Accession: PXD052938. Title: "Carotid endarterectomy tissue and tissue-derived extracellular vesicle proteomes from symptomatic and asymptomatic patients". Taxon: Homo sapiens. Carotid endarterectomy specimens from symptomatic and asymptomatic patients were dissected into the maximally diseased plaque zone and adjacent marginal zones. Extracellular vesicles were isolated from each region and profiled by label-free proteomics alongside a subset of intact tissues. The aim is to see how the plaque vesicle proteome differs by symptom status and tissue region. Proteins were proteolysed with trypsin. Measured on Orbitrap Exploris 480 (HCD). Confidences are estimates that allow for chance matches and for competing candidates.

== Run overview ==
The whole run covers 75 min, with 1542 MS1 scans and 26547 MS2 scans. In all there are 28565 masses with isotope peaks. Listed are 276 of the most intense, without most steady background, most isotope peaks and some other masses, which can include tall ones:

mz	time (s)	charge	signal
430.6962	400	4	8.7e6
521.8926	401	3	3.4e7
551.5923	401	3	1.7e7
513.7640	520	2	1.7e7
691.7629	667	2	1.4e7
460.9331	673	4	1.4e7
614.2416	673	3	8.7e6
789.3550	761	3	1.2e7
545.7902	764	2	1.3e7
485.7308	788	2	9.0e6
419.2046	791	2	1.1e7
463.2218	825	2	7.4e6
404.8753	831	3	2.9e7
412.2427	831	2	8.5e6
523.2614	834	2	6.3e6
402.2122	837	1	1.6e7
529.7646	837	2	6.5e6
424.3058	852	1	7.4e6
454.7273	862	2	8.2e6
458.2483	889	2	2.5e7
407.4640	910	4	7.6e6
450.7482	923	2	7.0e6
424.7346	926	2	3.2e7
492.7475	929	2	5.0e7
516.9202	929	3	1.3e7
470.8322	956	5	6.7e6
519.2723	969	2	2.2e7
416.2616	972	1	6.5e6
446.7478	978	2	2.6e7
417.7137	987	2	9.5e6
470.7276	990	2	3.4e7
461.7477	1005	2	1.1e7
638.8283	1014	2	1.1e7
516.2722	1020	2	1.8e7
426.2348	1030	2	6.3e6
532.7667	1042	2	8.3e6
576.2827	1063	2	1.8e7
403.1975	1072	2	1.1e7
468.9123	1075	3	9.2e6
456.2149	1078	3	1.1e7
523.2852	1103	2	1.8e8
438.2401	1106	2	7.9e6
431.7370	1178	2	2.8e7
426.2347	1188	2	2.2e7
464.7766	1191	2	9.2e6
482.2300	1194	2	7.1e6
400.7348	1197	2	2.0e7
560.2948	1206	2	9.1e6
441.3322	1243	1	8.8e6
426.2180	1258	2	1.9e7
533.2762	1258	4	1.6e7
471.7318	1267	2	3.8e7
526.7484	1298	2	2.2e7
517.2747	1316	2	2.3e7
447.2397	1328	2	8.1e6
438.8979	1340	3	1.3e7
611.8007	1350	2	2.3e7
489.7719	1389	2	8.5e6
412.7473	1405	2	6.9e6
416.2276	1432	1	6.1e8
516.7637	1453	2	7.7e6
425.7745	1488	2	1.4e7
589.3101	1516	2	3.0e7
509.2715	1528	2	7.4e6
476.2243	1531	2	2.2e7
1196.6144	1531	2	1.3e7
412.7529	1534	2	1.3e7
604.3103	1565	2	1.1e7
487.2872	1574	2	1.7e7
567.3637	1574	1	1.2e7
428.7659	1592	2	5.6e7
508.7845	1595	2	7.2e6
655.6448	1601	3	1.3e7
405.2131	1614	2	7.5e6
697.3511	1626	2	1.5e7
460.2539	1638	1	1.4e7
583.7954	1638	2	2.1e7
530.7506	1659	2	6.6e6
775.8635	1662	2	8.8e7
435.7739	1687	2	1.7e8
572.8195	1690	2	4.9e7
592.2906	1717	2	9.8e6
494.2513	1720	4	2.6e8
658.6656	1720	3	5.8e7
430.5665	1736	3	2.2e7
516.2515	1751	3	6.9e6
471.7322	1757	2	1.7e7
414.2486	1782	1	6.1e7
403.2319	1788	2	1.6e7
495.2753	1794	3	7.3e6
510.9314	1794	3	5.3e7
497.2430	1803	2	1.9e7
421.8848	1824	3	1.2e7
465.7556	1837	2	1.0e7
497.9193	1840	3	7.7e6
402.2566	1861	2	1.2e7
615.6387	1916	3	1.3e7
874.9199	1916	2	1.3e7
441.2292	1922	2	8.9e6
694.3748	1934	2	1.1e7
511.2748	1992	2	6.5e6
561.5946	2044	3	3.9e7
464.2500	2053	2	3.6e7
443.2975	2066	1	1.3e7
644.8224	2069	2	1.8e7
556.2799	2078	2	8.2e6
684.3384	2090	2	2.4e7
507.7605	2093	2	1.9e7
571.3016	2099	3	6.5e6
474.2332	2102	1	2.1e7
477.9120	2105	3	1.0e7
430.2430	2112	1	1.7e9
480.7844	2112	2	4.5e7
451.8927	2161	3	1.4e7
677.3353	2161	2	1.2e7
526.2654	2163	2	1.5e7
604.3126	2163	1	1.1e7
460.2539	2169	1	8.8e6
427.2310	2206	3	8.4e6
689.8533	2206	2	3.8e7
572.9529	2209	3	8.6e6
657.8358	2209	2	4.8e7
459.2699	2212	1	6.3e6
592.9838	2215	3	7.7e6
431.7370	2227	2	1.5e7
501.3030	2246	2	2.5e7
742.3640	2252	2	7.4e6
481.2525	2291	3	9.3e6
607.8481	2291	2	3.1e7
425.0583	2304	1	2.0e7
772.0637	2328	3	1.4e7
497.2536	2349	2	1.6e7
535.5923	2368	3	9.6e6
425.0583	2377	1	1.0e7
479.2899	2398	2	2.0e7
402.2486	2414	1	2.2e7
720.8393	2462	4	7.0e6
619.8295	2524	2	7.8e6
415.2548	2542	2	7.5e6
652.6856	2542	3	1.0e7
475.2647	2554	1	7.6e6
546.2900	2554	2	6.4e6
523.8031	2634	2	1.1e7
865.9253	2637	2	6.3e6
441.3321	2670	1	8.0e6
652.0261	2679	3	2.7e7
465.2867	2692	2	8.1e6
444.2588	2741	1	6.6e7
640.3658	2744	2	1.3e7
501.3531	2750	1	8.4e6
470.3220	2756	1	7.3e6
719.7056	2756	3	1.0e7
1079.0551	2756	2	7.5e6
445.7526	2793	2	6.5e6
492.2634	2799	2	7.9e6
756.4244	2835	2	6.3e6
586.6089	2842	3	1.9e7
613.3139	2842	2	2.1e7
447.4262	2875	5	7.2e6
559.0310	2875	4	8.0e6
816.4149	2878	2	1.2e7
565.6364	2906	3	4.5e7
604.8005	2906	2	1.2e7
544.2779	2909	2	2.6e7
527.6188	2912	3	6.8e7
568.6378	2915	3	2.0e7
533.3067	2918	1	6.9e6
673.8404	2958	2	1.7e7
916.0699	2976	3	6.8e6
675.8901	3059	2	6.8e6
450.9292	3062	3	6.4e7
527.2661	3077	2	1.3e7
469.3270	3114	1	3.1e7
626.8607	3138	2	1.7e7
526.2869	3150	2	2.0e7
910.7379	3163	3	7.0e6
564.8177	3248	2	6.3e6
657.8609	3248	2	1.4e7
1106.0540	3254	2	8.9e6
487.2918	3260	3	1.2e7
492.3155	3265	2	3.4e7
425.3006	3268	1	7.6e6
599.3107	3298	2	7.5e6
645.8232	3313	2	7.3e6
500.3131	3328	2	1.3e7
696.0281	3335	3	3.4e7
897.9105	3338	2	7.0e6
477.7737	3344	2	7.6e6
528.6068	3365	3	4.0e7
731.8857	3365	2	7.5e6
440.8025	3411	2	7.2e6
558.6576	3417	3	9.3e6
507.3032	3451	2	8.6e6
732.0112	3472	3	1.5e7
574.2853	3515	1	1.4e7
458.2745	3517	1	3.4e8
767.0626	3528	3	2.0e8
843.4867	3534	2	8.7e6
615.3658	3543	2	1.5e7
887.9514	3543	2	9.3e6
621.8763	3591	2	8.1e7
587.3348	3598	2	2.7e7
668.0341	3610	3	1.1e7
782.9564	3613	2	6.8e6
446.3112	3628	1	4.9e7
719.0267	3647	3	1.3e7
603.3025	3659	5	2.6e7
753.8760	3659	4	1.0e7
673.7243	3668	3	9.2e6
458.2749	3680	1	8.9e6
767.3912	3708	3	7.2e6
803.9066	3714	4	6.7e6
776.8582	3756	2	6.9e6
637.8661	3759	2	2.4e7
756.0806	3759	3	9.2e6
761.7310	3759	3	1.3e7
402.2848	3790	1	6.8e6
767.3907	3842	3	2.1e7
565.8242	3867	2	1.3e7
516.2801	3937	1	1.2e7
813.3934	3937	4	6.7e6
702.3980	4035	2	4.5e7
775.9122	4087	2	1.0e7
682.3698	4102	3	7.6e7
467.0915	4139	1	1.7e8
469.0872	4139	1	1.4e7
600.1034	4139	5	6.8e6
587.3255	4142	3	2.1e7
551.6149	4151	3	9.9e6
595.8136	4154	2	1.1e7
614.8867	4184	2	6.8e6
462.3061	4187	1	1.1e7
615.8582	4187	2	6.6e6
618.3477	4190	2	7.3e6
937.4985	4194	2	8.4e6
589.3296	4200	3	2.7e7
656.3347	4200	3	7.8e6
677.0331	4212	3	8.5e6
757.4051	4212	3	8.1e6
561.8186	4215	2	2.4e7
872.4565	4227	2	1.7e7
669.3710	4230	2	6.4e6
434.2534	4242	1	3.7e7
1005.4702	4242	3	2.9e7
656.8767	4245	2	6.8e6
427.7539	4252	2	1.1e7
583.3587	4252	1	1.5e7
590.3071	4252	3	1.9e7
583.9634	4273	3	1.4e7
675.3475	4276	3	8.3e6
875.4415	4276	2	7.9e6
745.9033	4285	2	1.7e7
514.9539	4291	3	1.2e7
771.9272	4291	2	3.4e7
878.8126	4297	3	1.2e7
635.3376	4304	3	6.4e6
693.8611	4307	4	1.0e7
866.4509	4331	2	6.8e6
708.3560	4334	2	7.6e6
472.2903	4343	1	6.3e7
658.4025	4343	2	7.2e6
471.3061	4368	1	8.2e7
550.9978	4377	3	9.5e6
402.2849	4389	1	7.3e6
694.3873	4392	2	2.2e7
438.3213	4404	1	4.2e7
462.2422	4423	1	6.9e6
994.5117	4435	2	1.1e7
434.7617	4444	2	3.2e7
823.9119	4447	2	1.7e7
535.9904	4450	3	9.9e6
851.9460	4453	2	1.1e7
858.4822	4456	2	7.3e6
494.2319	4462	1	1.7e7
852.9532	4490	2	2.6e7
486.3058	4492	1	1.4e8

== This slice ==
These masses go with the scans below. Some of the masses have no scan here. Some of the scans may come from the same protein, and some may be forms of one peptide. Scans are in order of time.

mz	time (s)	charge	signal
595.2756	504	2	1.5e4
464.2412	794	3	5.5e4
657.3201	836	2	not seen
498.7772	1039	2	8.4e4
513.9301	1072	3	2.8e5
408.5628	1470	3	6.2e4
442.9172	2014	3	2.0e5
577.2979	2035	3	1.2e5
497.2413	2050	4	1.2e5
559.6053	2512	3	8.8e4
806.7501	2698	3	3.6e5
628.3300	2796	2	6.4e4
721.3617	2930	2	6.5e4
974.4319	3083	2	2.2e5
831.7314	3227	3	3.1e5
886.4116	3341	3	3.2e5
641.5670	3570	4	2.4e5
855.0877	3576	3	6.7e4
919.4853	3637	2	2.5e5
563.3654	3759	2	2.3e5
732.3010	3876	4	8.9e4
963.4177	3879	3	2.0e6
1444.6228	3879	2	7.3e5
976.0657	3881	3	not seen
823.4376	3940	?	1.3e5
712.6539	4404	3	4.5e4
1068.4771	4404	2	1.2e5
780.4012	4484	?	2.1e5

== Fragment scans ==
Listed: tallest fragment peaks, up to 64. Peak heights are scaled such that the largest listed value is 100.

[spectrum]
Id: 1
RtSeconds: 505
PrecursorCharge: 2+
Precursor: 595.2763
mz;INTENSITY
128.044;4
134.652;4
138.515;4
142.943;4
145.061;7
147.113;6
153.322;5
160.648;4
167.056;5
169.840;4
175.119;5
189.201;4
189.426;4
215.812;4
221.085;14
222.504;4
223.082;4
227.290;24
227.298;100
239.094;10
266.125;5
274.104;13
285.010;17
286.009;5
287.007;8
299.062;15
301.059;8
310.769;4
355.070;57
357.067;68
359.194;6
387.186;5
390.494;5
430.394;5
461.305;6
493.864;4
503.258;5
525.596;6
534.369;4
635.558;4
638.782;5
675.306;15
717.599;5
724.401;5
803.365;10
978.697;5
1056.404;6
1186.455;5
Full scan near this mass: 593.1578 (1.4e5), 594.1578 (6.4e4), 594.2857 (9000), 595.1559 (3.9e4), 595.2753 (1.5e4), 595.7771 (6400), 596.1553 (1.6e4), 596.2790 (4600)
Proposed sequence: SGELQGDEAQR (fairly high, 90%)
What each peak is:
- 175.119: y1
- 503.258: y4
- 675.306: y6
- 803.365: y7
- 145.061: b2
- 274.104: b3
- 387.186: b4
- 359.194: a4

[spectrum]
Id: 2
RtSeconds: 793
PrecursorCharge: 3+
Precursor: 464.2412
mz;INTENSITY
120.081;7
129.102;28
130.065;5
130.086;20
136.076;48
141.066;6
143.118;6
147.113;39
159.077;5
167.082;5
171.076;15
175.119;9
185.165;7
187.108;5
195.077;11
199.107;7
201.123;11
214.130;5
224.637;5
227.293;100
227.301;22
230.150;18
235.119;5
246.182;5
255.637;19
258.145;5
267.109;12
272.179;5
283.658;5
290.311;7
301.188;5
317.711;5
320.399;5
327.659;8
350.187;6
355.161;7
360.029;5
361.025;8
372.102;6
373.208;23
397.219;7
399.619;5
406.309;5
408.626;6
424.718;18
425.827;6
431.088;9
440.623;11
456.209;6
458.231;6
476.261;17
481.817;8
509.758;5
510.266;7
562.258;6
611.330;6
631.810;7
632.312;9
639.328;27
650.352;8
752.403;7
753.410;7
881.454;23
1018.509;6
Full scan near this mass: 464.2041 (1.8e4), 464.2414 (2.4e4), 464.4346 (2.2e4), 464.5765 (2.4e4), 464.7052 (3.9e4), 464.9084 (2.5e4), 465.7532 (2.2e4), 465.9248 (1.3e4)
Proposed sequence: GRVYYLEHPEK (high, 99%)
What each peak is:
- 147.113: y1
- 373.208: y3
- 187.108: y3 2+
- 510.266: y4
- 255.637: y4 2+
- 458.231: y7 2+
- 214.130: b2
- 476.261: b4
- 639.328: b5
- 752.403: b6
- 881.454: b7
- 1018.509: b8
- 509.758: b8 2+
- 129.102: y1-H2O
- 130.086: y1-NH3
- 258.145: y2-H2O
- 611.330: a5
- 136.076: Imm-Y

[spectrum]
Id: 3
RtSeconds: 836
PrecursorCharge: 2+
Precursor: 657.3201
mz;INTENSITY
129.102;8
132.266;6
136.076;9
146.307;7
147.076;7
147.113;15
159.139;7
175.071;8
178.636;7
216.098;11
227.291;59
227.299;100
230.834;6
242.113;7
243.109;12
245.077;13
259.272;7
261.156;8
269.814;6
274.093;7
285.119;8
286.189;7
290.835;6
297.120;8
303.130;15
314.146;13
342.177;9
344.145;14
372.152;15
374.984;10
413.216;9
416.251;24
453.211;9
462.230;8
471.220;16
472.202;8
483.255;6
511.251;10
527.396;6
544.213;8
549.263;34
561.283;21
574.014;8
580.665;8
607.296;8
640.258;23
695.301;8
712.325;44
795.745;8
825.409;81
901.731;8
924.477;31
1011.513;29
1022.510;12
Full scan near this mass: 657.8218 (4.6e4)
Proposed sequence: SSQSVLYSSNNK (high, 99%)
What each peak is:
- 147.113: y1
- 261.156: y2
- 462.230: y4
- 549.263: y5
- 712.325: y6
- 825.409: y7
- 924.477: y8
- 1011.513: y9
- 175.071: b2
- 303.130: b3
- 129.102: y1-H2O
- 695.301: y6-NH3
- 561.283: y10-H2O 2+
- 285.119: b3-H2O
- 372.152: b4-H2O
- 471.220: b5-H2O
- 472.202: b5-NH3
- 147.076: a2
- 216.098: internal-SQ
- 136.076: Imm-Y

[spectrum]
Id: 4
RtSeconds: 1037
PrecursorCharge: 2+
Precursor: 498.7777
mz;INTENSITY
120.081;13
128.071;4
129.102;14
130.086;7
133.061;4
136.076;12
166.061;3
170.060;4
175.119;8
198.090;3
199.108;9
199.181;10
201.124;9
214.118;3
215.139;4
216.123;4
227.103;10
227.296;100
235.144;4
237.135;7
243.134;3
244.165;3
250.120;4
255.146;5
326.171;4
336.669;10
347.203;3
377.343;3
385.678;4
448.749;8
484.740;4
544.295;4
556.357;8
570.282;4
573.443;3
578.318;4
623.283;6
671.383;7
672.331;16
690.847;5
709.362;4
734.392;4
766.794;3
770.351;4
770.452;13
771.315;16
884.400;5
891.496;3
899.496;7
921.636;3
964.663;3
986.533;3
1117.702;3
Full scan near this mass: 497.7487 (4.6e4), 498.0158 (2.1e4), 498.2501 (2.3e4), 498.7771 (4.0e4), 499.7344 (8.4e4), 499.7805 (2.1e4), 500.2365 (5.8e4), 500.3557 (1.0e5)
Proposed sequence: PEVDVRGPK (high, 99%)
What each peak is:
- 244.165: y2
- 556.357: y5
- 671.383: y6
- 770.452: y7
- 899.496: y8
- 227.103: b2
- 326.171: b3
- 129.102: y1-H2O
- 130.086: y1-NH3
- 199.108: a2

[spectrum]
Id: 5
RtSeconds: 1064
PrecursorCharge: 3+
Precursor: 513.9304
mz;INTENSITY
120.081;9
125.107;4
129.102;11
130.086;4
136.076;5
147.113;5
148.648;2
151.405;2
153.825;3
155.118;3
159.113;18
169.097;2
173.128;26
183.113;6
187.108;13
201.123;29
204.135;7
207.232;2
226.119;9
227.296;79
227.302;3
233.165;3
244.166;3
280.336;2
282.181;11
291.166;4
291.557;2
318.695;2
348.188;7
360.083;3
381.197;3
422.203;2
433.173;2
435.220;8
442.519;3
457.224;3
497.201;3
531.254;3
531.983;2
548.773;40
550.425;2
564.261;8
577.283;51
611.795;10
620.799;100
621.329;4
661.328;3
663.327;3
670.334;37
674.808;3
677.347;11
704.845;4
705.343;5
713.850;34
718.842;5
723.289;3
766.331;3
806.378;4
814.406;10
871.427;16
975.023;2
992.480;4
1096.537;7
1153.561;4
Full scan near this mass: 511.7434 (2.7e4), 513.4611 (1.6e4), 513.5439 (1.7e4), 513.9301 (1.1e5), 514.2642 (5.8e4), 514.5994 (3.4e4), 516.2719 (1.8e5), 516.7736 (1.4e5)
Proposed sequence: LSVSGPQGHLESGSGK (high, 99%)
What each peak is:
- 147.113: y1
- 204.135: y2
- 291.166: y3
- 348.188: y4
- 435.220: y5
- 564.261: y6
- 677.347: y7
- 814.406: y8
- 871.427: y9
- 1096.537: y11
- 548.773: y11 2+
- 1153.561: y12
- 577.283: y12 2+
- 620.799: y13 2+
- 670.334: y14 2+
- 713.850: y15 2+
- 201.123: b2
- 129.102: y1-H2O
- 130.086: y1-NH3
- 187.108: y2-NH3
- 611.795: y13-H2O 2+
- 661.328: y14-H2O 2+
- 704.845: y15-H2O 2+
- 705.343: y15-NH3 2+
- 183.113: b2-H2O
- 282.181: b3-H2O
- 173.128: a2
- 226.119: internal-PQ

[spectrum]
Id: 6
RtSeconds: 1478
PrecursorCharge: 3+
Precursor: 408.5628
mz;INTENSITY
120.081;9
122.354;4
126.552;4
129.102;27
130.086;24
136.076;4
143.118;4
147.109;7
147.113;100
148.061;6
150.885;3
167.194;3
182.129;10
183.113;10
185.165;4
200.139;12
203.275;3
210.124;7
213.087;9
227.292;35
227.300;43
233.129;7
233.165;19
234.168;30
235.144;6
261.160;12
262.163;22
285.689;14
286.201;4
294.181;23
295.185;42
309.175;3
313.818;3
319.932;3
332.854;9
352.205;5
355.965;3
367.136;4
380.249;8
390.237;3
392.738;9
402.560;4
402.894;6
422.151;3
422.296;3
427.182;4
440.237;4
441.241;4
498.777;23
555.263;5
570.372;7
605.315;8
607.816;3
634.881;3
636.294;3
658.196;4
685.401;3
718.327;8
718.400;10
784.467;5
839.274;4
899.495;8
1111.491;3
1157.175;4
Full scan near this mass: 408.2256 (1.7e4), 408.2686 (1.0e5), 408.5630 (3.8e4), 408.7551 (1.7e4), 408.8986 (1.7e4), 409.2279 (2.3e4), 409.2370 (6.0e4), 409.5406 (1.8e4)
Proposed sequence: QVPDVDIRGPK (high, 99%)
What each peak is:
- 147.113: y1
- 570.372: y5
- 285.689: y5 2+
- 685.401: y6
- 784.467: y7
- 392.738: y7 2+
- 899.495: y8
- 498.777: y9 2+
- 332.854: y9 3+
- 129.102: y1-H2O
- 130.086: y1-NH3
- 210.124: b2-H2O
- 636.294: b6-H2O
- 200.139: a2
- 402.560: p-H2O 3+
- 427.182: internal-PDVD
- 402.894: p-H2O 3+ isotope

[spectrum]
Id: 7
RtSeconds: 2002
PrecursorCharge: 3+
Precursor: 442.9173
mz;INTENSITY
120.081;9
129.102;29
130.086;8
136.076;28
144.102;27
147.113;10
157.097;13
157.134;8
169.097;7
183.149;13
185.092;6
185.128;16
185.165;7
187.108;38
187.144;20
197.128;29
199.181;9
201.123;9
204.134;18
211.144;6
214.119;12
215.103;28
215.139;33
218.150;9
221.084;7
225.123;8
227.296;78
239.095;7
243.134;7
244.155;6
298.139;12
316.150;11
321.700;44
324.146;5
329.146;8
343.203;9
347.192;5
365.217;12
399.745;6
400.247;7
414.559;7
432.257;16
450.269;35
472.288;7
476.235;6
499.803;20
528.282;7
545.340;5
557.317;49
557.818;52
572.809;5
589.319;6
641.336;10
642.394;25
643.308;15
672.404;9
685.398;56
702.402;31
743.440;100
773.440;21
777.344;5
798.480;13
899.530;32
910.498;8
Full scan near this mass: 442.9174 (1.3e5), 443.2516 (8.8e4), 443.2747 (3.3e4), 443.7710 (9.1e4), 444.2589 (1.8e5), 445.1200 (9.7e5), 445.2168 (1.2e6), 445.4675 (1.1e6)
Proposed sequence: GGVDVTLPRVEGK (high, 99%)
What each peak is:
- 147.113: y1
- 204.134: y2
- 685.398: y6
- 343.203: y6 2+
- 798.480: y7
- 399.745: y7 2+
- 899.530: y8
- 450.269: y8 2+
- 499.803: y9 2+
- 557.317: y10 2+
- 214.119: b3
- 329.146: b4
- 129.102: y1-H2O
- 130.086: y1-NH3
- 187.108: y2-NH3
- 316.150: y3-NH3
- 557.818: y10 2+ isotope

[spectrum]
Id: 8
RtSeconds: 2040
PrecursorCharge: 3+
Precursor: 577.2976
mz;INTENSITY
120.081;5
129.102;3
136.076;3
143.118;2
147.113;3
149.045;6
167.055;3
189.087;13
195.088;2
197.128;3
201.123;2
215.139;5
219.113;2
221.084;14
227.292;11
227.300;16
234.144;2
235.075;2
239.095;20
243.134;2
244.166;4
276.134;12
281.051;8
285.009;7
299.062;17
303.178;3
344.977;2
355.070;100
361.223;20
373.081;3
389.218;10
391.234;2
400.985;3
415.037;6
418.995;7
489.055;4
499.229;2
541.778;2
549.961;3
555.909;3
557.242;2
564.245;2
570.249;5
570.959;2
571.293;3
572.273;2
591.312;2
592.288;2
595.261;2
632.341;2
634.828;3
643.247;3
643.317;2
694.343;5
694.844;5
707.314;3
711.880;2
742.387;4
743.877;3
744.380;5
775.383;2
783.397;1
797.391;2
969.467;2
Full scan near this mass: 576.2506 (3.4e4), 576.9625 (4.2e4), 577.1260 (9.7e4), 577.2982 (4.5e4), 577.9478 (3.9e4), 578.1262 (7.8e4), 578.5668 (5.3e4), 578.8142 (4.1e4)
Proposed sequence: ELVGREM[+15.9949]GVDVHFPK as its M+1 isotope (medium, 80%)
What each peak is:
- 147.113: y1
- 244.166: y2
- 391.234: y3
- 742.387: y6
- 694.343: y12 2+
- 743.877: y13 2+
- 243.134: b2
- 129.102: y1-H2O
- 711.880: y13-CH4SO 2+
- 592.288: b11-H2O 2+
- 215.139: a2
- 570.959: p-H2O 3+
- 571.293: p-NH3 3+
- 120.081: Imm-F
- 694.844: y12 2+ isotope
- 744.380: y13 2+ isotope

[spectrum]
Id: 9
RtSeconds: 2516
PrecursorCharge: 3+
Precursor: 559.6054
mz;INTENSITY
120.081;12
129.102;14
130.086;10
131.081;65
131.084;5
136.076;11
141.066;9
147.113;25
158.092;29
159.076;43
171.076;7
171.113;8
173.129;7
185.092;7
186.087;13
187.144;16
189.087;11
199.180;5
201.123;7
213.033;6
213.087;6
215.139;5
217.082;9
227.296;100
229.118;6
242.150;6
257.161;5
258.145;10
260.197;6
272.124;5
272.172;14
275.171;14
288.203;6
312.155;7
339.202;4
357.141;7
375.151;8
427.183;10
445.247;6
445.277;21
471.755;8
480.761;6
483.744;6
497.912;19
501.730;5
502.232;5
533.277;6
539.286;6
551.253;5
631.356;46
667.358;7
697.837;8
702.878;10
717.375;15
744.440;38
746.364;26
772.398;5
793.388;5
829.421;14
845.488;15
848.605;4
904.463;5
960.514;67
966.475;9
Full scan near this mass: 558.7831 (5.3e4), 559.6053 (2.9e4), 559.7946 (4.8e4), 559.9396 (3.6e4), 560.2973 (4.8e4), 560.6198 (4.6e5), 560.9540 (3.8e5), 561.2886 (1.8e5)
Proposed sequence: NAPDVDVHGPDWNLK (high, 99%)
What each peak is:
- 147.113: y1
- 260.197: y2
- 772.398: y6
- 829.421: y7
- 966.475: y8
- 483.744: y8 2+
- 533.277: y9 2+
- 697.837: y12 2+
- 746.364: y13 2+
- 497.912: y13 3+
- 186.087: b2
- 501.730: b10 2+
- 129.102: y1-H2O
- 130.086: y1-NH3
- 158.092: a2
- 502.232: b10 2+ isotope

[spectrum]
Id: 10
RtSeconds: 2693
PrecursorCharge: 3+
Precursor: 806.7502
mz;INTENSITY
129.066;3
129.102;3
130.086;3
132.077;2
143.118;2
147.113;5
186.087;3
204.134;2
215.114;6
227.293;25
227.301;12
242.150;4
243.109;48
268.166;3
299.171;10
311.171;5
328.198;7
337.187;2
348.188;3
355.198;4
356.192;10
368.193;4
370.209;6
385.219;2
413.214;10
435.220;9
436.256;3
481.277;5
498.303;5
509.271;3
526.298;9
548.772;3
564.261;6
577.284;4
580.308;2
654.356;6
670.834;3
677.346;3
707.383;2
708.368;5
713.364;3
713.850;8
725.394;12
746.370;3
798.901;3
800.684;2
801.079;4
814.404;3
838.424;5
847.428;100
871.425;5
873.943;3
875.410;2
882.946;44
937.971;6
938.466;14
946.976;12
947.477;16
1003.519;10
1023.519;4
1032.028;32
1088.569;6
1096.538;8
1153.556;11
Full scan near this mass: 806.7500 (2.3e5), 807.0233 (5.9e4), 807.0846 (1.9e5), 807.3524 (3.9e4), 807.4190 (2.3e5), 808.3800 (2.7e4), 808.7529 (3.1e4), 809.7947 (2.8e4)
Against scan 5, this peptide measures about 878.46 Da heavier. Shared peaks include that scan's y7, y8, y9, y11, y11 2+, y12, y12 2+ and y15 2+.
Proposed sequence: GGQIGLQAPGLSVSGPQGHLESGSGK (high, 99%)
What each peak is:
- 147.113: y1
- 204.134: y2
- 348.188: y4
- 435.220: y5
- 564.261: y6
- 677.346: y7
- 814.404: y8
- 871.425: y9
- 1096.538: y11
- 548.772: y11 2+
- 1153.556: y12
- 577.284: y12 2+
- 713.850: y15 2+
- 798.901: y17 2+
- 847.428: y18 2+
- 882.946: y19 2+
- 946.976: y20 2+
- 1003.519: y21 2+
- 1032.028: y22 2+
- 1088.569: y23 2+
- 243.109: b3
- 356.192: b4
- 413.214: b5
- 526.298: b6
- 654.356: b7
- 725.394: b8
- 129.102: y1-H2O
- 130.086: y1-NH3
- 838.424: y18-H2O 2+
- 873.943: y19-H2O 2+
- 937.971: y20-H2O 2+
- 938.466: y20-NH3 2+
- 1023.519: y22-NH3 2+
- 509.271: b6-NH3
- 707.383: b8-H2O
- 708.368: b8-NH3
- 215.114: a3
- 328.198: a4
- 385.219: a5
- 498.303: a6
- 801.079: p-NH3 3+
- 186.087: internal-GQ
- 242.150: internal-QI
- 268.166: internal-PGL
- 299.171: internal-GQI
- 355.198: internal-PGLS
- 370.209: internal-GLQA
- 947.477: y20 2+ isotope

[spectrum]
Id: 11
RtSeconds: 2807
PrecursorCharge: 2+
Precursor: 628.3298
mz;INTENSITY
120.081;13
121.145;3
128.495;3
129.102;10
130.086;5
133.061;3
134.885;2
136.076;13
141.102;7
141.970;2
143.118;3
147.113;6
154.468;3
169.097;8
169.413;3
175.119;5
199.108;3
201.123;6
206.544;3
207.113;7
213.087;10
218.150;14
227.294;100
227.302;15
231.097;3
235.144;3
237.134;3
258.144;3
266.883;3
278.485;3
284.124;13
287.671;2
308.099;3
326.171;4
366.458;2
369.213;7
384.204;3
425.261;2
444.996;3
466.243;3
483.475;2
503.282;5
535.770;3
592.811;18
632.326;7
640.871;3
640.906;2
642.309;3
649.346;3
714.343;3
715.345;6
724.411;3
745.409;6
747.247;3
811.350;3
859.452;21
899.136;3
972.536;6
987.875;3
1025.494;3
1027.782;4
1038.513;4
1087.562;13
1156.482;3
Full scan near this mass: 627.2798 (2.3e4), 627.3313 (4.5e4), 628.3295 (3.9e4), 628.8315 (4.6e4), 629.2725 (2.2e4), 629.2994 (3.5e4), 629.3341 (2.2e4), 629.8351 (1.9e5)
Proposed sequence: APDINIEGLDAK (high, 99%)
What each peak is:
- 147.113: y1
- 218.150: y2
- 503.282: y5
- 632.326: y6
- 745.409: y7
- 859.452: y8
- 972.536: y9
- 1087.562: y10
- 592.811: y11 2+
- 169.097: b2
- 284.124: b3
- 1038.513: b10
- 129.102: y1-H2O
- 130.086: y1-NH3
- 201.123: y2-NH3
- 535.770: y10-NH3 2+
- 141.102: a2
- 326.171: internal-PDI

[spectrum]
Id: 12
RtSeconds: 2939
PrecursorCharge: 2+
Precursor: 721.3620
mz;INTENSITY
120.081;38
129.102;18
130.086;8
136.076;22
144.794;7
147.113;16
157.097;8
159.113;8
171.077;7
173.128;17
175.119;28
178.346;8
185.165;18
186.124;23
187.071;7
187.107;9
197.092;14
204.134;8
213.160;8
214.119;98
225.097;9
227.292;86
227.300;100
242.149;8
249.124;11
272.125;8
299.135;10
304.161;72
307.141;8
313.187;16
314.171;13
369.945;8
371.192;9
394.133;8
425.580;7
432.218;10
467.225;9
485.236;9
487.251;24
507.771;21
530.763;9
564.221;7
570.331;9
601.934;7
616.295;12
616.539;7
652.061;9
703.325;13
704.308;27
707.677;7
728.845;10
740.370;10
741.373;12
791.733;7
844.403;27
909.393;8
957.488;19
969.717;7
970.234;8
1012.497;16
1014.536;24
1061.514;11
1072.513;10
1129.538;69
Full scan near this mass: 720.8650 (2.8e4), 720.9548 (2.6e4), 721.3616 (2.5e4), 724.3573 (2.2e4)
Proposed sequence: VNVGDIDIEGPEGK (high, 99%)
What each peak is:
- 147.113: y1
- 204.134: y2
- 487.251: y5
- 616.295: y6
- 844.403: y8
- 957.488: y9
- 1072.513: y10
- 1129.538: y11
- 214.119: b2
- 313.187: b3
- 485.236: b5
- 1012.497: b10
- 129.102: y1-H2O
- 130.086: y1-NH3
- 187.107: y2-NH3
- 197.092: b2-NH3
- 467.225: b5-H2O
- 186.124: a2
- 272.125: internal-VGD

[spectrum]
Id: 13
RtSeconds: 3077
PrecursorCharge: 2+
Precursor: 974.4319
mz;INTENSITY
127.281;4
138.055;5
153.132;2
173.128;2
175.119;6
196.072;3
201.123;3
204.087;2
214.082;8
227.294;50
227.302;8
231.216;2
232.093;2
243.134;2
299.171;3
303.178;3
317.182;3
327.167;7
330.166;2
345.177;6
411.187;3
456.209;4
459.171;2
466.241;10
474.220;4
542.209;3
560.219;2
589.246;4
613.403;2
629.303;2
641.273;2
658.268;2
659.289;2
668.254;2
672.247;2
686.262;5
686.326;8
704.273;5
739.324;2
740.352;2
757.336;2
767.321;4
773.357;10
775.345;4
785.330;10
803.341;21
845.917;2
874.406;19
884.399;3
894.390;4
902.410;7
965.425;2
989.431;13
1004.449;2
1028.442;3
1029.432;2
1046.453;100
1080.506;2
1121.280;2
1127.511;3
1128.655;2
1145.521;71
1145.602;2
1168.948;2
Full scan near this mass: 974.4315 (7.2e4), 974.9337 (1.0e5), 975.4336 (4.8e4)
Proposed sequence: GSSLEDDVVGDTSGYYQR (high, 99%)
What each peak is:
- 175.119: y1
- 303.178: y2
- 466.241: y3
- 629.303: y4
- 686.326: y5
- 773.357: y6
- 874.406: y7
- 989.431: y8
- 1046.453: y9
- 1145.521: y10
- 232.093: b3
- 345.177: b4
- 474.220: b5
- 589.246: b6
- 704.273: b7
- 803.341: b8
- 902.410: b9
- 1028.442: y9-H2O
- 1029.432: y9-NH3
- 1127.511: y10-H2O
- 214.082: b3-H2O
- 327.167: b4-H2O
- 456.209: b5-H2O
- 686.262: b7-H2O
- 785.330: b8-H2O
- 884.399: b9-H2O
- 317.182: a4
- 775.345: a8
- 965.425: p-H2O 2+
- 173.128: internal-SL-CO
- 201.123: internal-SL
- 243.134: internal-LE
- 330.166: internal-SLE
- 459.171: internal-EDDV

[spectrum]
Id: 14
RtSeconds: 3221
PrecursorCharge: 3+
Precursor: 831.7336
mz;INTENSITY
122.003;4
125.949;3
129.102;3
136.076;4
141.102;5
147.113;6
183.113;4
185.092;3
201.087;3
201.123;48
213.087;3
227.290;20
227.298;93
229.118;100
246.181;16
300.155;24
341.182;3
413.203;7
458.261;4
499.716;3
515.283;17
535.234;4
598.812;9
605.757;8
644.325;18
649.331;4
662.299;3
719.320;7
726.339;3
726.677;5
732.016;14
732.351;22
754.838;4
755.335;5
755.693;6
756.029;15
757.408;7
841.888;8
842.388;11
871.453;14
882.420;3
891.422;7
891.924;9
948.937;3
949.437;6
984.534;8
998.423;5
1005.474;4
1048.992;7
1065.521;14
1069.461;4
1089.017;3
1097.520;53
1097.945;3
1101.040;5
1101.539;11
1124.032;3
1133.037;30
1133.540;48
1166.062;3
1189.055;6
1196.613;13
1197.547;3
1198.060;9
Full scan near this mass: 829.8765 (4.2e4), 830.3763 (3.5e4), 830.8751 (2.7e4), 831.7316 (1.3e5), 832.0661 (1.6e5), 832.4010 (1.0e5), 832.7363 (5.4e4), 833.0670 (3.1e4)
Proposed sequence: VEAPSLDVHM[+15.9949]DSPDINIEGPDVK (high, 99%)
What each peak is:
- 147.113: y1
- 246.181: y2
- 458.261: y4
- 515.283: y5
- 644.325: y6
- 757.408: y7
- 871.453: y8
- 984.534: y9
- 1196.613: y11
- 598.812: y11 2+
- 841.888: y15 2+
- 891.422: y16 2+
- 948.937: y17 2+
- 1005.474: y18 2+
- 1048.992: y19 2+
- 1097.520: y20 2+
- 732.016: y20 3+
- 1133.037: y21 2+
- 755.693: y21 3+
- 229.118: b2
- 300.155: b3
- 755.335: b14 2+
- 129.102: y1-H2O
- 882.420: y16-H2O 2+
- 1065.521: y20-CH4SO 2+
- 1089.017: y20-NH3 2+
- 1101.040: y21-CH4SO 2+
- 1124.032: y21-H2O 2+
- 1189.055: y22-NH3 2+
- 201.123: a2
- 185.092: internal-PS
- 201.087: internal-EA
- 213.087: internal-PD
- 413.203: internal-PSLD
- 649.331: internal-PSLDVH
- 732.351: y20 3+ isotope
- 756.029: y21 3+ isotope
- 842.388: y15 2+ isotope
- 891.924: y16 2+ isotope
- 949.437: y17 2+ isotope
- 1101.539: y21-CH4SO 2+ isotope
- 1133.540: y21 2+ isotope

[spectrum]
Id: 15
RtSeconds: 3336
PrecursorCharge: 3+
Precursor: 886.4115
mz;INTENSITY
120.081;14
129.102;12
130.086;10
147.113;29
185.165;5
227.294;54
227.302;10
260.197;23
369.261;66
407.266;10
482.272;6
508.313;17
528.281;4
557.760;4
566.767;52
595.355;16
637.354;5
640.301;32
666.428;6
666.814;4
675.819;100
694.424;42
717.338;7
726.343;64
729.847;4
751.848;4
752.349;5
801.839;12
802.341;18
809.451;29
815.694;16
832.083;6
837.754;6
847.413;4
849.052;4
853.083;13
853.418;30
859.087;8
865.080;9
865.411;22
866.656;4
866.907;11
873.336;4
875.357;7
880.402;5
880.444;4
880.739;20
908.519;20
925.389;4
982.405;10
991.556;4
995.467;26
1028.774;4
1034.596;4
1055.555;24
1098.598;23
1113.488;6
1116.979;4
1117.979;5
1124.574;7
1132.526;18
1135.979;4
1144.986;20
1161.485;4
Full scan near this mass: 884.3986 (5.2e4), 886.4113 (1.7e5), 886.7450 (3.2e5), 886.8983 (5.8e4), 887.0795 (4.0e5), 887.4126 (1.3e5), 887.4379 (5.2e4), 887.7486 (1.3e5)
Proposed sequence: LVRPEVDVM[+15.9949]C[+47.9847]TAFHDNEETFLK (fairly high, 90%)
What each peak is:
- 147.113: y1
- 260.197: y2
- 407.266: y3
- 508.313: y4
- 637.354: y5
- 880.444: y7
- 995.467: y8
- 1132.526: y9
- 566.767: y9 2+
- 640.301: y10 2+
- 675.819: y11 2+
- 726.343: y12 2+
- 801.839: y13 2+
- 875.357: y14 2+
- 982.405: y16 2+
- 1144.986: y19 2+
- 815.694: y20 3+
- 369.261: b3
- 595.355: b5
- 694.424: b6
- 809.451: b7
- 908.519: b8
- 1055.555: b9
- 528.281: b9 2+
- 129.102: y1-H2O
- 130.086: y1-NH3
- 557.760: y9-H2O 2+
- 666.814: y11-H2O 2+
- 717.338: y12-H2O 2+
- 1135.979: y19-H2O 2+
- 991.556: b9-CH4SO
- 1116.979: b19-H2O 2+
- 185.165: a2
- 666.428: a6
- 865.080: p-CH4SO 3+
- 880.402: p-H2O 3+
- 880.739: p-NH3 3+
- 482.272: internal-VRPE
- 120.081: Imm-F
- 802.341: y13 2+ isotope
- 865.411: p-CH4SO 3+ isotope

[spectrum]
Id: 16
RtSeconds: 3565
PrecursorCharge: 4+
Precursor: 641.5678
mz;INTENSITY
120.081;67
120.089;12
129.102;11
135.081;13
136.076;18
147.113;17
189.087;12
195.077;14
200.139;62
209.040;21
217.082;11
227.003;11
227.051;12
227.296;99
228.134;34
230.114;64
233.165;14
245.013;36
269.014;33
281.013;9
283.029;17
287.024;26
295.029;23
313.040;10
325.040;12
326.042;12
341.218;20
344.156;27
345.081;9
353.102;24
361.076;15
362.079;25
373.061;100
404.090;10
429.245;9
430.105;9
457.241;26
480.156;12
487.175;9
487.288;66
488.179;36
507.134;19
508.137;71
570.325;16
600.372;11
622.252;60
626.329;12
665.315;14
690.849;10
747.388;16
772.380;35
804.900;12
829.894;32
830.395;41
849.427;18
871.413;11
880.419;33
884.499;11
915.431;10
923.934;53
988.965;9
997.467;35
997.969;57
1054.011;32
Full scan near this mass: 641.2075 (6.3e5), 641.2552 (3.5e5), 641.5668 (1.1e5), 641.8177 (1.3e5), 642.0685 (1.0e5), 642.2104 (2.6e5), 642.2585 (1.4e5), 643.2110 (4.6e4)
Proposed sequence: TQNILFSTDYETHEFHLPSGVK (high, 99%)
What each peak is:
- 147.113: y1
- 487.288: y5
- 600.372: y6
- 884.499: y8
- 626.329: y11 2+
- 690.849: y12 2+
- 772.380: y13 2+
- 829.894: y14 2+
- 880.419: y15 2+
- 923.934: y16 2+
- 997.467: y17 2+
- 665.315: y17 3+
- 1054.011: y18 2+
- 230.114: b2
- 344.156: b3
- 457.241: b4
- 570.325: b5
- 129.102: y1-H2O
- 871.413: y15-H2O 2+
- 429.245: a4
- 341.218: internal-NIL
- 120.081: Imm-F
- 136.076: Imm-Y
- 830.395: y14 2+ isotope
- 997.969: y17 2+ isotope

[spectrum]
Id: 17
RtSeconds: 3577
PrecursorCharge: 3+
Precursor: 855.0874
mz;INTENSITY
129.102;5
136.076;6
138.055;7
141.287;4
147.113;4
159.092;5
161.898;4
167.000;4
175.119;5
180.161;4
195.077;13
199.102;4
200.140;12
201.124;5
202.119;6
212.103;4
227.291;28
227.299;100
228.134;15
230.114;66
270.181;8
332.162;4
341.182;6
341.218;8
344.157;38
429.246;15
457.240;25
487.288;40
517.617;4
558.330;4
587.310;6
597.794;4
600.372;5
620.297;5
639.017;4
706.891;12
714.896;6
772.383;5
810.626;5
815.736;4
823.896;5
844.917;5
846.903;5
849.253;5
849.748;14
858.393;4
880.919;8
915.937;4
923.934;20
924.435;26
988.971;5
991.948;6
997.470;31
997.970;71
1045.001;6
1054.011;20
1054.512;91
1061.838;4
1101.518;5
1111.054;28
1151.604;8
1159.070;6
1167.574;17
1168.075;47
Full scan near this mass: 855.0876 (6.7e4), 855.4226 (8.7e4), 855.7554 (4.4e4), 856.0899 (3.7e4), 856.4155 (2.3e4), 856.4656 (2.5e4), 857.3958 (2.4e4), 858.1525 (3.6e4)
The same neutral mass as scan 16, in a different charge state and at about the same time. The peaks in common include that scan's b4, y1, y5, y6, y13 2+, y16 2+, y17 2+ and y18 2+.
Proposed sequence: TQNILFSTDYETHEFHLPSGVK (fairly high, 90%)
What each peak is:
- 147.113: y1
- 487.288: y5
- 600.372: y6
- 772.383: y13 2+
- 923.934: y16 2+
- 997.470: y17 2+
- 1054.011: y18 2+
- 1167.574: y20 2+
- 230.114: b2
- 344.157: b3
- 457.240: b4
- 129.102: y1-H2O
- 1045.001: y18-H2O 2+
- 1159.070: y20-NH3 2+
- 212.103: b2-H2O
- 202.119: a2
- 429.246: a4
- 341.182: internal-PSGV
- 341.218: internal-NIL
- 136.076: Imm-Y
- 924.435: y16 2+ isotope
- 997.970: y17 2+ isotope

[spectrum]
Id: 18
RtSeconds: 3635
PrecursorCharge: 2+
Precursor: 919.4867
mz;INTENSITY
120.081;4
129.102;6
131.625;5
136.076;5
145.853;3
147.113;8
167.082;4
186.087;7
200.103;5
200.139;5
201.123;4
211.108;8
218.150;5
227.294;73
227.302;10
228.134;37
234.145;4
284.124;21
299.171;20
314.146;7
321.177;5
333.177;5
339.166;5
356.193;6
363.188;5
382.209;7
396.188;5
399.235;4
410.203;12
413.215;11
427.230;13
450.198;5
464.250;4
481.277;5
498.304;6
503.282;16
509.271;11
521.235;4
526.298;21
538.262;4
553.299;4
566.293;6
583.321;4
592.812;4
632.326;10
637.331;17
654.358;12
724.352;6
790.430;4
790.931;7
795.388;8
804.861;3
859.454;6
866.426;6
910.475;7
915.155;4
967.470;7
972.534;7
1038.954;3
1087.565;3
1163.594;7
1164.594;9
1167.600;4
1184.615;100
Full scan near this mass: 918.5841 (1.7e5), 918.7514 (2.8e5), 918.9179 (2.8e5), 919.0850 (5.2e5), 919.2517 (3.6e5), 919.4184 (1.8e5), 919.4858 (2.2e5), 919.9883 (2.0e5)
Compared with scan 11, the neutral mass is about 582.31 Da heavier. Recurring here: that scan's y1, y2, y5, y6, y8, y9, y10 and y11 2+.
Proposed sequence: VQANLGAPDINIEGLDAK (high, 99%)
What each peak is:
- 147.113: y1
- 218.150: y2
- 333.177: y3
- 503.282: y5
- 632.326: y6
- 859.454: y8
- 972.534: y9
- 1087.565: y10
- 1184.615: y11
- 592.812: y11 2+
- 228.134: b2
- 299.171: b3
- 413.215: b4
- 526.298: b5
- 583.321: b6
- 654.358: b7
- 129.102: y1-H2O
- 201.123: y2-NH3
- 1167.600: y11-NH3
- 211.108: b2-NH3
- 396.188: b4-NH3
- 509.271: b5-NH3
- 566.293: b6-NH3
- 637.331: b7-NH3
- 200.139: a2
- 498.304: a5
- 910.475: p-H2O 2+
- 186.087: internal-AN
- 200.103: internal-QA
- 284.124: internal-APD
- 314.146: internal-QAN
- 356.193: internal-ANLG
- 427.230: internal-QANL
- 553.299: internal-PDINI

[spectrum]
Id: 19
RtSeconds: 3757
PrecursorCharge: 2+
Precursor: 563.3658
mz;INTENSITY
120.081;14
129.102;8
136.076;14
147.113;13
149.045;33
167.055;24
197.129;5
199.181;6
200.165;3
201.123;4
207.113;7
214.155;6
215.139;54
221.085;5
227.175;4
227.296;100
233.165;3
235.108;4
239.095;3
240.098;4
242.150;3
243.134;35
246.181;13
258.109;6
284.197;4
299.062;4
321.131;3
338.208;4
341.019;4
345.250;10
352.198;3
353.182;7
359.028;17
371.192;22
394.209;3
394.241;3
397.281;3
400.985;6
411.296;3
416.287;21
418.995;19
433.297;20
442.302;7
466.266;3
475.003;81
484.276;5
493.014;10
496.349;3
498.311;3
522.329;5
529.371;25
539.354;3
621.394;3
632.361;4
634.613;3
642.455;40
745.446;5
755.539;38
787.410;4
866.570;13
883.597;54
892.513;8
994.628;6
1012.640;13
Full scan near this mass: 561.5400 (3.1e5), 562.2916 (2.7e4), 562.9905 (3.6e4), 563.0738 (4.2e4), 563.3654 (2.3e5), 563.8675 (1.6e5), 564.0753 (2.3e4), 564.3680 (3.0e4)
Proposed sequence: LEQLLLAVVK (high, 99%)
What each peak is:
- 147.113: y1
- 246.181: y2
- 345.250: y3
- 416.287: y4
- 529.371: y5
- 642.455: y6
- 755.539: y7
- 883.597: y8
- 442.302: y8 2+
- 1012.640: y9
- 243.134: b2
- 371.192: b3
- 484.276: b4
- 129.102: y1-H2O
- 866.570: y8-NH3
- 994.628: y9-H2O
- 498.311: y9-NH3 2+
- 353.182: b3-H2O
- 466.266: b4-H2O
- 215.139: a2
- 199.181: internal-LL-CO
- 214.155: internal-QL-CO
- 227.175: internal-LL
- 240.098: internal-EQ-H2O
- 242.150: internal-QL
- 258.109: internal-EQ
- 284.197: internal-LAV
- 397.281: internal-LLAV
- 411.296: internal-LLLA

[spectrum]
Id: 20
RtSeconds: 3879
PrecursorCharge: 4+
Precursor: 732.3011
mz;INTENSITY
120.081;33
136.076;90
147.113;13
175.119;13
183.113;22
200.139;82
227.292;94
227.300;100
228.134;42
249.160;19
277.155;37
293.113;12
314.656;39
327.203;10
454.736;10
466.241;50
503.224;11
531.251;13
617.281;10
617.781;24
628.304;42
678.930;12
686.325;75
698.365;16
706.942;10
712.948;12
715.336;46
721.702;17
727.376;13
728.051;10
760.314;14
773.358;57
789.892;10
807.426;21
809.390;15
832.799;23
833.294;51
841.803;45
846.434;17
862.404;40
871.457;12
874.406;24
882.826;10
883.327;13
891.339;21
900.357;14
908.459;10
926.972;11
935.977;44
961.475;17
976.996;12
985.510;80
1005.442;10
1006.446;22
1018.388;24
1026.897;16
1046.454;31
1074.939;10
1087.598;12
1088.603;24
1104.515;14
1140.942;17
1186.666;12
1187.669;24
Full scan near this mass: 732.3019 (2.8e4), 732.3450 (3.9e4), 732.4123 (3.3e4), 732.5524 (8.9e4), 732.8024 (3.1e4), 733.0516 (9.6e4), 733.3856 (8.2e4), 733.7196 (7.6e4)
Proposed sequence: QVYEEEYGSSLEDDVVGDTSGYYQR + a calcium ion in place of two protons (+37.947 Da) (site open) (low, 40%)
What each peak is:
- 175.119: y1
- 466.241: y3
- 686.325: y5
- 773.358: y6
- 874.406: y7
- 1046.454: y9
- 1074.939: y19 2+
- 228.134: b2
- 760.314: b6-H2O
- 200.139: a2
- 728.051: p-NH3 4+
- 136.076: Imm-Y

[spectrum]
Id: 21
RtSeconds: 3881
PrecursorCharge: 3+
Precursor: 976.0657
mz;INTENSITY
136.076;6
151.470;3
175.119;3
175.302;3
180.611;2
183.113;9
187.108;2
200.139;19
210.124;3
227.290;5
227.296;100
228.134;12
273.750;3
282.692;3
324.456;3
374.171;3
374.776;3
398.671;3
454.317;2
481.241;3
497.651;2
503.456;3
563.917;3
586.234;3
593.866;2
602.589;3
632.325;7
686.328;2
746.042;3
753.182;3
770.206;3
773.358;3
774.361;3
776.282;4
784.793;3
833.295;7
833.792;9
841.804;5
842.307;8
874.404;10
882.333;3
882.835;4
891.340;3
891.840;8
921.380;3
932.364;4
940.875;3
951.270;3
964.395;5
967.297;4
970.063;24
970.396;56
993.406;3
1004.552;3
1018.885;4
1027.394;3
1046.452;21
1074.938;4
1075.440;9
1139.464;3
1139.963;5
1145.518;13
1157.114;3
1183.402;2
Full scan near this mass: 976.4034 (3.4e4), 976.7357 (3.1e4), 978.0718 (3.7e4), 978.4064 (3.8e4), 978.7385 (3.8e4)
Proposed sequence: QVYEEEYGSSLEDDVVGDTSGYYQR, carrying a calcium ion in place of two protons (+37.947 Da) at an undetermined site (low, 40%)
What each peak is:
- 175.119: y1
- 686.328: y5
- 773.358: y6
- 874.404: y7
- 1046.452: y9
- 1145.518: y10
- 921.380: y16 2+
- 993.406: y18 2+
- 1074.938: y19 2+
- 1139.464: y20 2+
- 228.134: b2
- 210.124: b2-H2O
- 374.171: b3-NH3
- 200.139: a2
- 970.063: p-H2O 3+
- 970.396: p-NH3 3+
- 136.076: Imm-Y
- 1075.440: y19 2+ isotope
- 1139.963: y20 2+ isotope

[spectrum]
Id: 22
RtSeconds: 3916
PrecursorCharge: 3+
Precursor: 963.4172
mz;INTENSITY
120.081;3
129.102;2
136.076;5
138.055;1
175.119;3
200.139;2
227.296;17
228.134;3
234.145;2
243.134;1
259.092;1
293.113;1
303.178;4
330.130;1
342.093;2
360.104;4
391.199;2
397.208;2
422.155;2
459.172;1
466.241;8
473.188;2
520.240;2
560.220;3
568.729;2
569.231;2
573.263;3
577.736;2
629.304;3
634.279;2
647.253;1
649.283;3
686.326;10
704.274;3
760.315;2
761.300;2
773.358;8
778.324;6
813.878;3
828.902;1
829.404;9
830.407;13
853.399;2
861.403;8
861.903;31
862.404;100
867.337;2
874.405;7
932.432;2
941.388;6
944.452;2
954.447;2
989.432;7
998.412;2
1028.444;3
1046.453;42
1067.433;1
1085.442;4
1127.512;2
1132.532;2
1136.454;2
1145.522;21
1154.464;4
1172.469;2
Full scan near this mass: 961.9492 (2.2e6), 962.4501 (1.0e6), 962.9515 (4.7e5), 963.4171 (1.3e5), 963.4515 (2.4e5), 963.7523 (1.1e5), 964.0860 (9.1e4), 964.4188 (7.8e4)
Against scan 13, this peptide measures about 940.38 Da heavier. Shared peaks include that scan's y3, y4, y5, y6, y7, y8, y9 and y10. Shifted by that mass: scan 13's b3 to 1172.469 (b10 here).
Proposed sequence: QVYEEEYGSSLEDDVVGDTSGYYQR (high, 99%)
What each peak is:
- 175.119: y1
- 303.178: y2
- 466.241: y3
- 629.304: y4
- 686.326: y5
- 773.358: y6
- 874.405: y7
- 989.432: y8
- 1046.453: y9
- 1145.522: y10
- 573.263: y10 2+
- 228.134: b2
- 391.199: b3
- 520.240: b4
- 649.283: b5
- 778.324: b6
- 941.388: b7
- 998.412: b8
- 1085.442: b9
- 1172.469: b10
- 1028.444: y9-H2O
- 1127.512: y10-H2O
- 760.315: b6-H2O
- 761.300: b6-NH3
- 1067.433: b9-H2O
- 1154.464: b10-H2O
- 200.139: a2
- 243.134: internal-LE
- 259.092: internal-EE
- 293.113: internal-YE
- 330.130: internal-DDV
- 342.093: internal-EDD-H2O
- 360.104: internal-EDD
- 422.155: internal-YEE
- 459.172: internal-EDDV
- 473.188: internal-LEDD
- 136.076: Imm-Y

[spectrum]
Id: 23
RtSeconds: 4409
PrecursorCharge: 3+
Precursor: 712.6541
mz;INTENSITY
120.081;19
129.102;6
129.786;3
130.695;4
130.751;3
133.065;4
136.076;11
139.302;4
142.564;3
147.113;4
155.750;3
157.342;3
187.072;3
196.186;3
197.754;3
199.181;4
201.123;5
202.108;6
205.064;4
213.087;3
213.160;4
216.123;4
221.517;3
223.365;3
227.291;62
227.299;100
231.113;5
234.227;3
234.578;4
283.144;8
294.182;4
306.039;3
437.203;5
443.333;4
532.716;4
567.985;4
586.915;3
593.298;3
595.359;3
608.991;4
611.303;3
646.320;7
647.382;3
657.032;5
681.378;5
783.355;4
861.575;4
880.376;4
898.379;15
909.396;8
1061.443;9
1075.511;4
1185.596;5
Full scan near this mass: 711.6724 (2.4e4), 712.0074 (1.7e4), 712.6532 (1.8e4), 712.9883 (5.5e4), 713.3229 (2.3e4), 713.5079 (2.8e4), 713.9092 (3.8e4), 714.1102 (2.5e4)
Proposed sequence: GPDDILLGM[+15.9949]FYDTDDASFK (fairly high, 90%)
What each peak is:
- 147.113: y1
- 294.182: y2
- 783.355: y7
- 898.379: y8
- 1061.443: y9
- 611.303: b6
- 1075.511: b10
- 129.102: y1-H2O
- 880.376: y8-H2O
- 593.298: b6-H2O
- 120.081: Imm-F
- 136.076: Imm-Y

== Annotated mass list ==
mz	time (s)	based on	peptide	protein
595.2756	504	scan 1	SGELQGDEAQR	SLCO3A1
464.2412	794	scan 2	GRVYYLEHPEK	HAPLN3
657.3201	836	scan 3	SSQSVLYSSNNK	IGKV4-1
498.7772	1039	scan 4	PEVDVRGPK	AHNAK
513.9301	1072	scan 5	LSVSGPQGHLESGSGK	AHNAK
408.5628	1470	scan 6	QVPDVDIRGPK	AHNAK
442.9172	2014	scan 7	GGVDVTLPRVEGK	AHNAK
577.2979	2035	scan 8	ELVGREM[+15.9949]GVDVHFPK as its M+1 isotope (uncertain)	AHNAK, if the peptide is right
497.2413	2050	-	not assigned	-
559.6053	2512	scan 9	NAPDVDVHGPDWNLK	AHNAK
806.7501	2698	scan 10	GGQIGLQAPGLSVSGPQGHLESGSGK	AHNAK
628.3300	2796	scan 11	APDINIEGLDAK	AHNAK
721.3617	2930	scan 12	VNVGDIDIEGPEGK	AHNAK
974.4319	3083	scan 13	GSSLEDDVVGDTSGYYQR	ANXA5
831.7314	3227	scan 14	VEAPSLDVHM[+15.9949]DSPDINIEGPDVK	AHNAK
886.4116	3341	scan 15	LVRPEVDVM[+15.9949]C[+47.9847]TAFHDNEETFLK	ALB
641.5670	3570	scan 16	TQNILFSTDYETHEFHLPSGVK	SGCB
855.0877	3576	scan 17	TQNILFSTDYETHEFHLPSGVK	SGCB
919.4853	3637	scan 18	VQANLGAPDINIEGLDAK	AHNAK
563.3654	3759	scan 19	LEQLLLAVVK	ANXA5
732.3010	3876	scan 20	QVYEEEYGSSLEDDVVGDTSGYYQR plus a calcium ion in place of two protons (+37.947 Da), site not determined (only a guess)	ANXA5, if the peptide is right
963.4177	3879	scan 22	QVYEEEYGSSLEDDVVGDTSGYYQR	ANXA5
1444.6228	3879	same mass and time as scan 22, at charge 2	QVYEEEYGSSLEDDVVGDTSGYYQR	ANXA5
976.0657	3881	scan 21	QVYEEEYGSSLEDDVVGDTSGYYQR + a calcium ion in place of two protons (+37.947 Da) (site open) (only a guess)	ANXA5, if the peptide is right
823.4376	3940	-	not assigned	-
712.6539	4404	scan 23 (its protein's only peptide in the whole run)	GPDDILLGM[+15.9949]FYDTDDASFK	LY75 (or a close relative) (rests on one peptide)
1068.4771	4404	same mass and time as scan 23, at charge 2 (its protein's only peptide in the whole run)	GPDDILLGM[+15.9949]FYDTDDASFK	LY75 (or a close relative) (rests on one peptide)
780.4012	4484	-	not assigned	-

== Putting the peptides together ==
- Scans 4, 5, 6, 7, 9, 10, 11, 12, 14 and 18: 10 peptides of Neuroblast differentiation-associated protein AHNAK (AHNAK, Q09666). These scans cover residues 585-597, 601-609, 1097-1107, 1622-1635, 3459-3473, 4949-4971, 5164-5181 and 5630-5655 of its 5890 residues. Scan 8 may belong here too.
- Scans 13, 19 and 22: 3 peptides of Annexin A5 (ANXA5, P08758). These scans cover residues 127-151 and 233-242 of its 320 residues. Scans 20 and 21 may belong here too.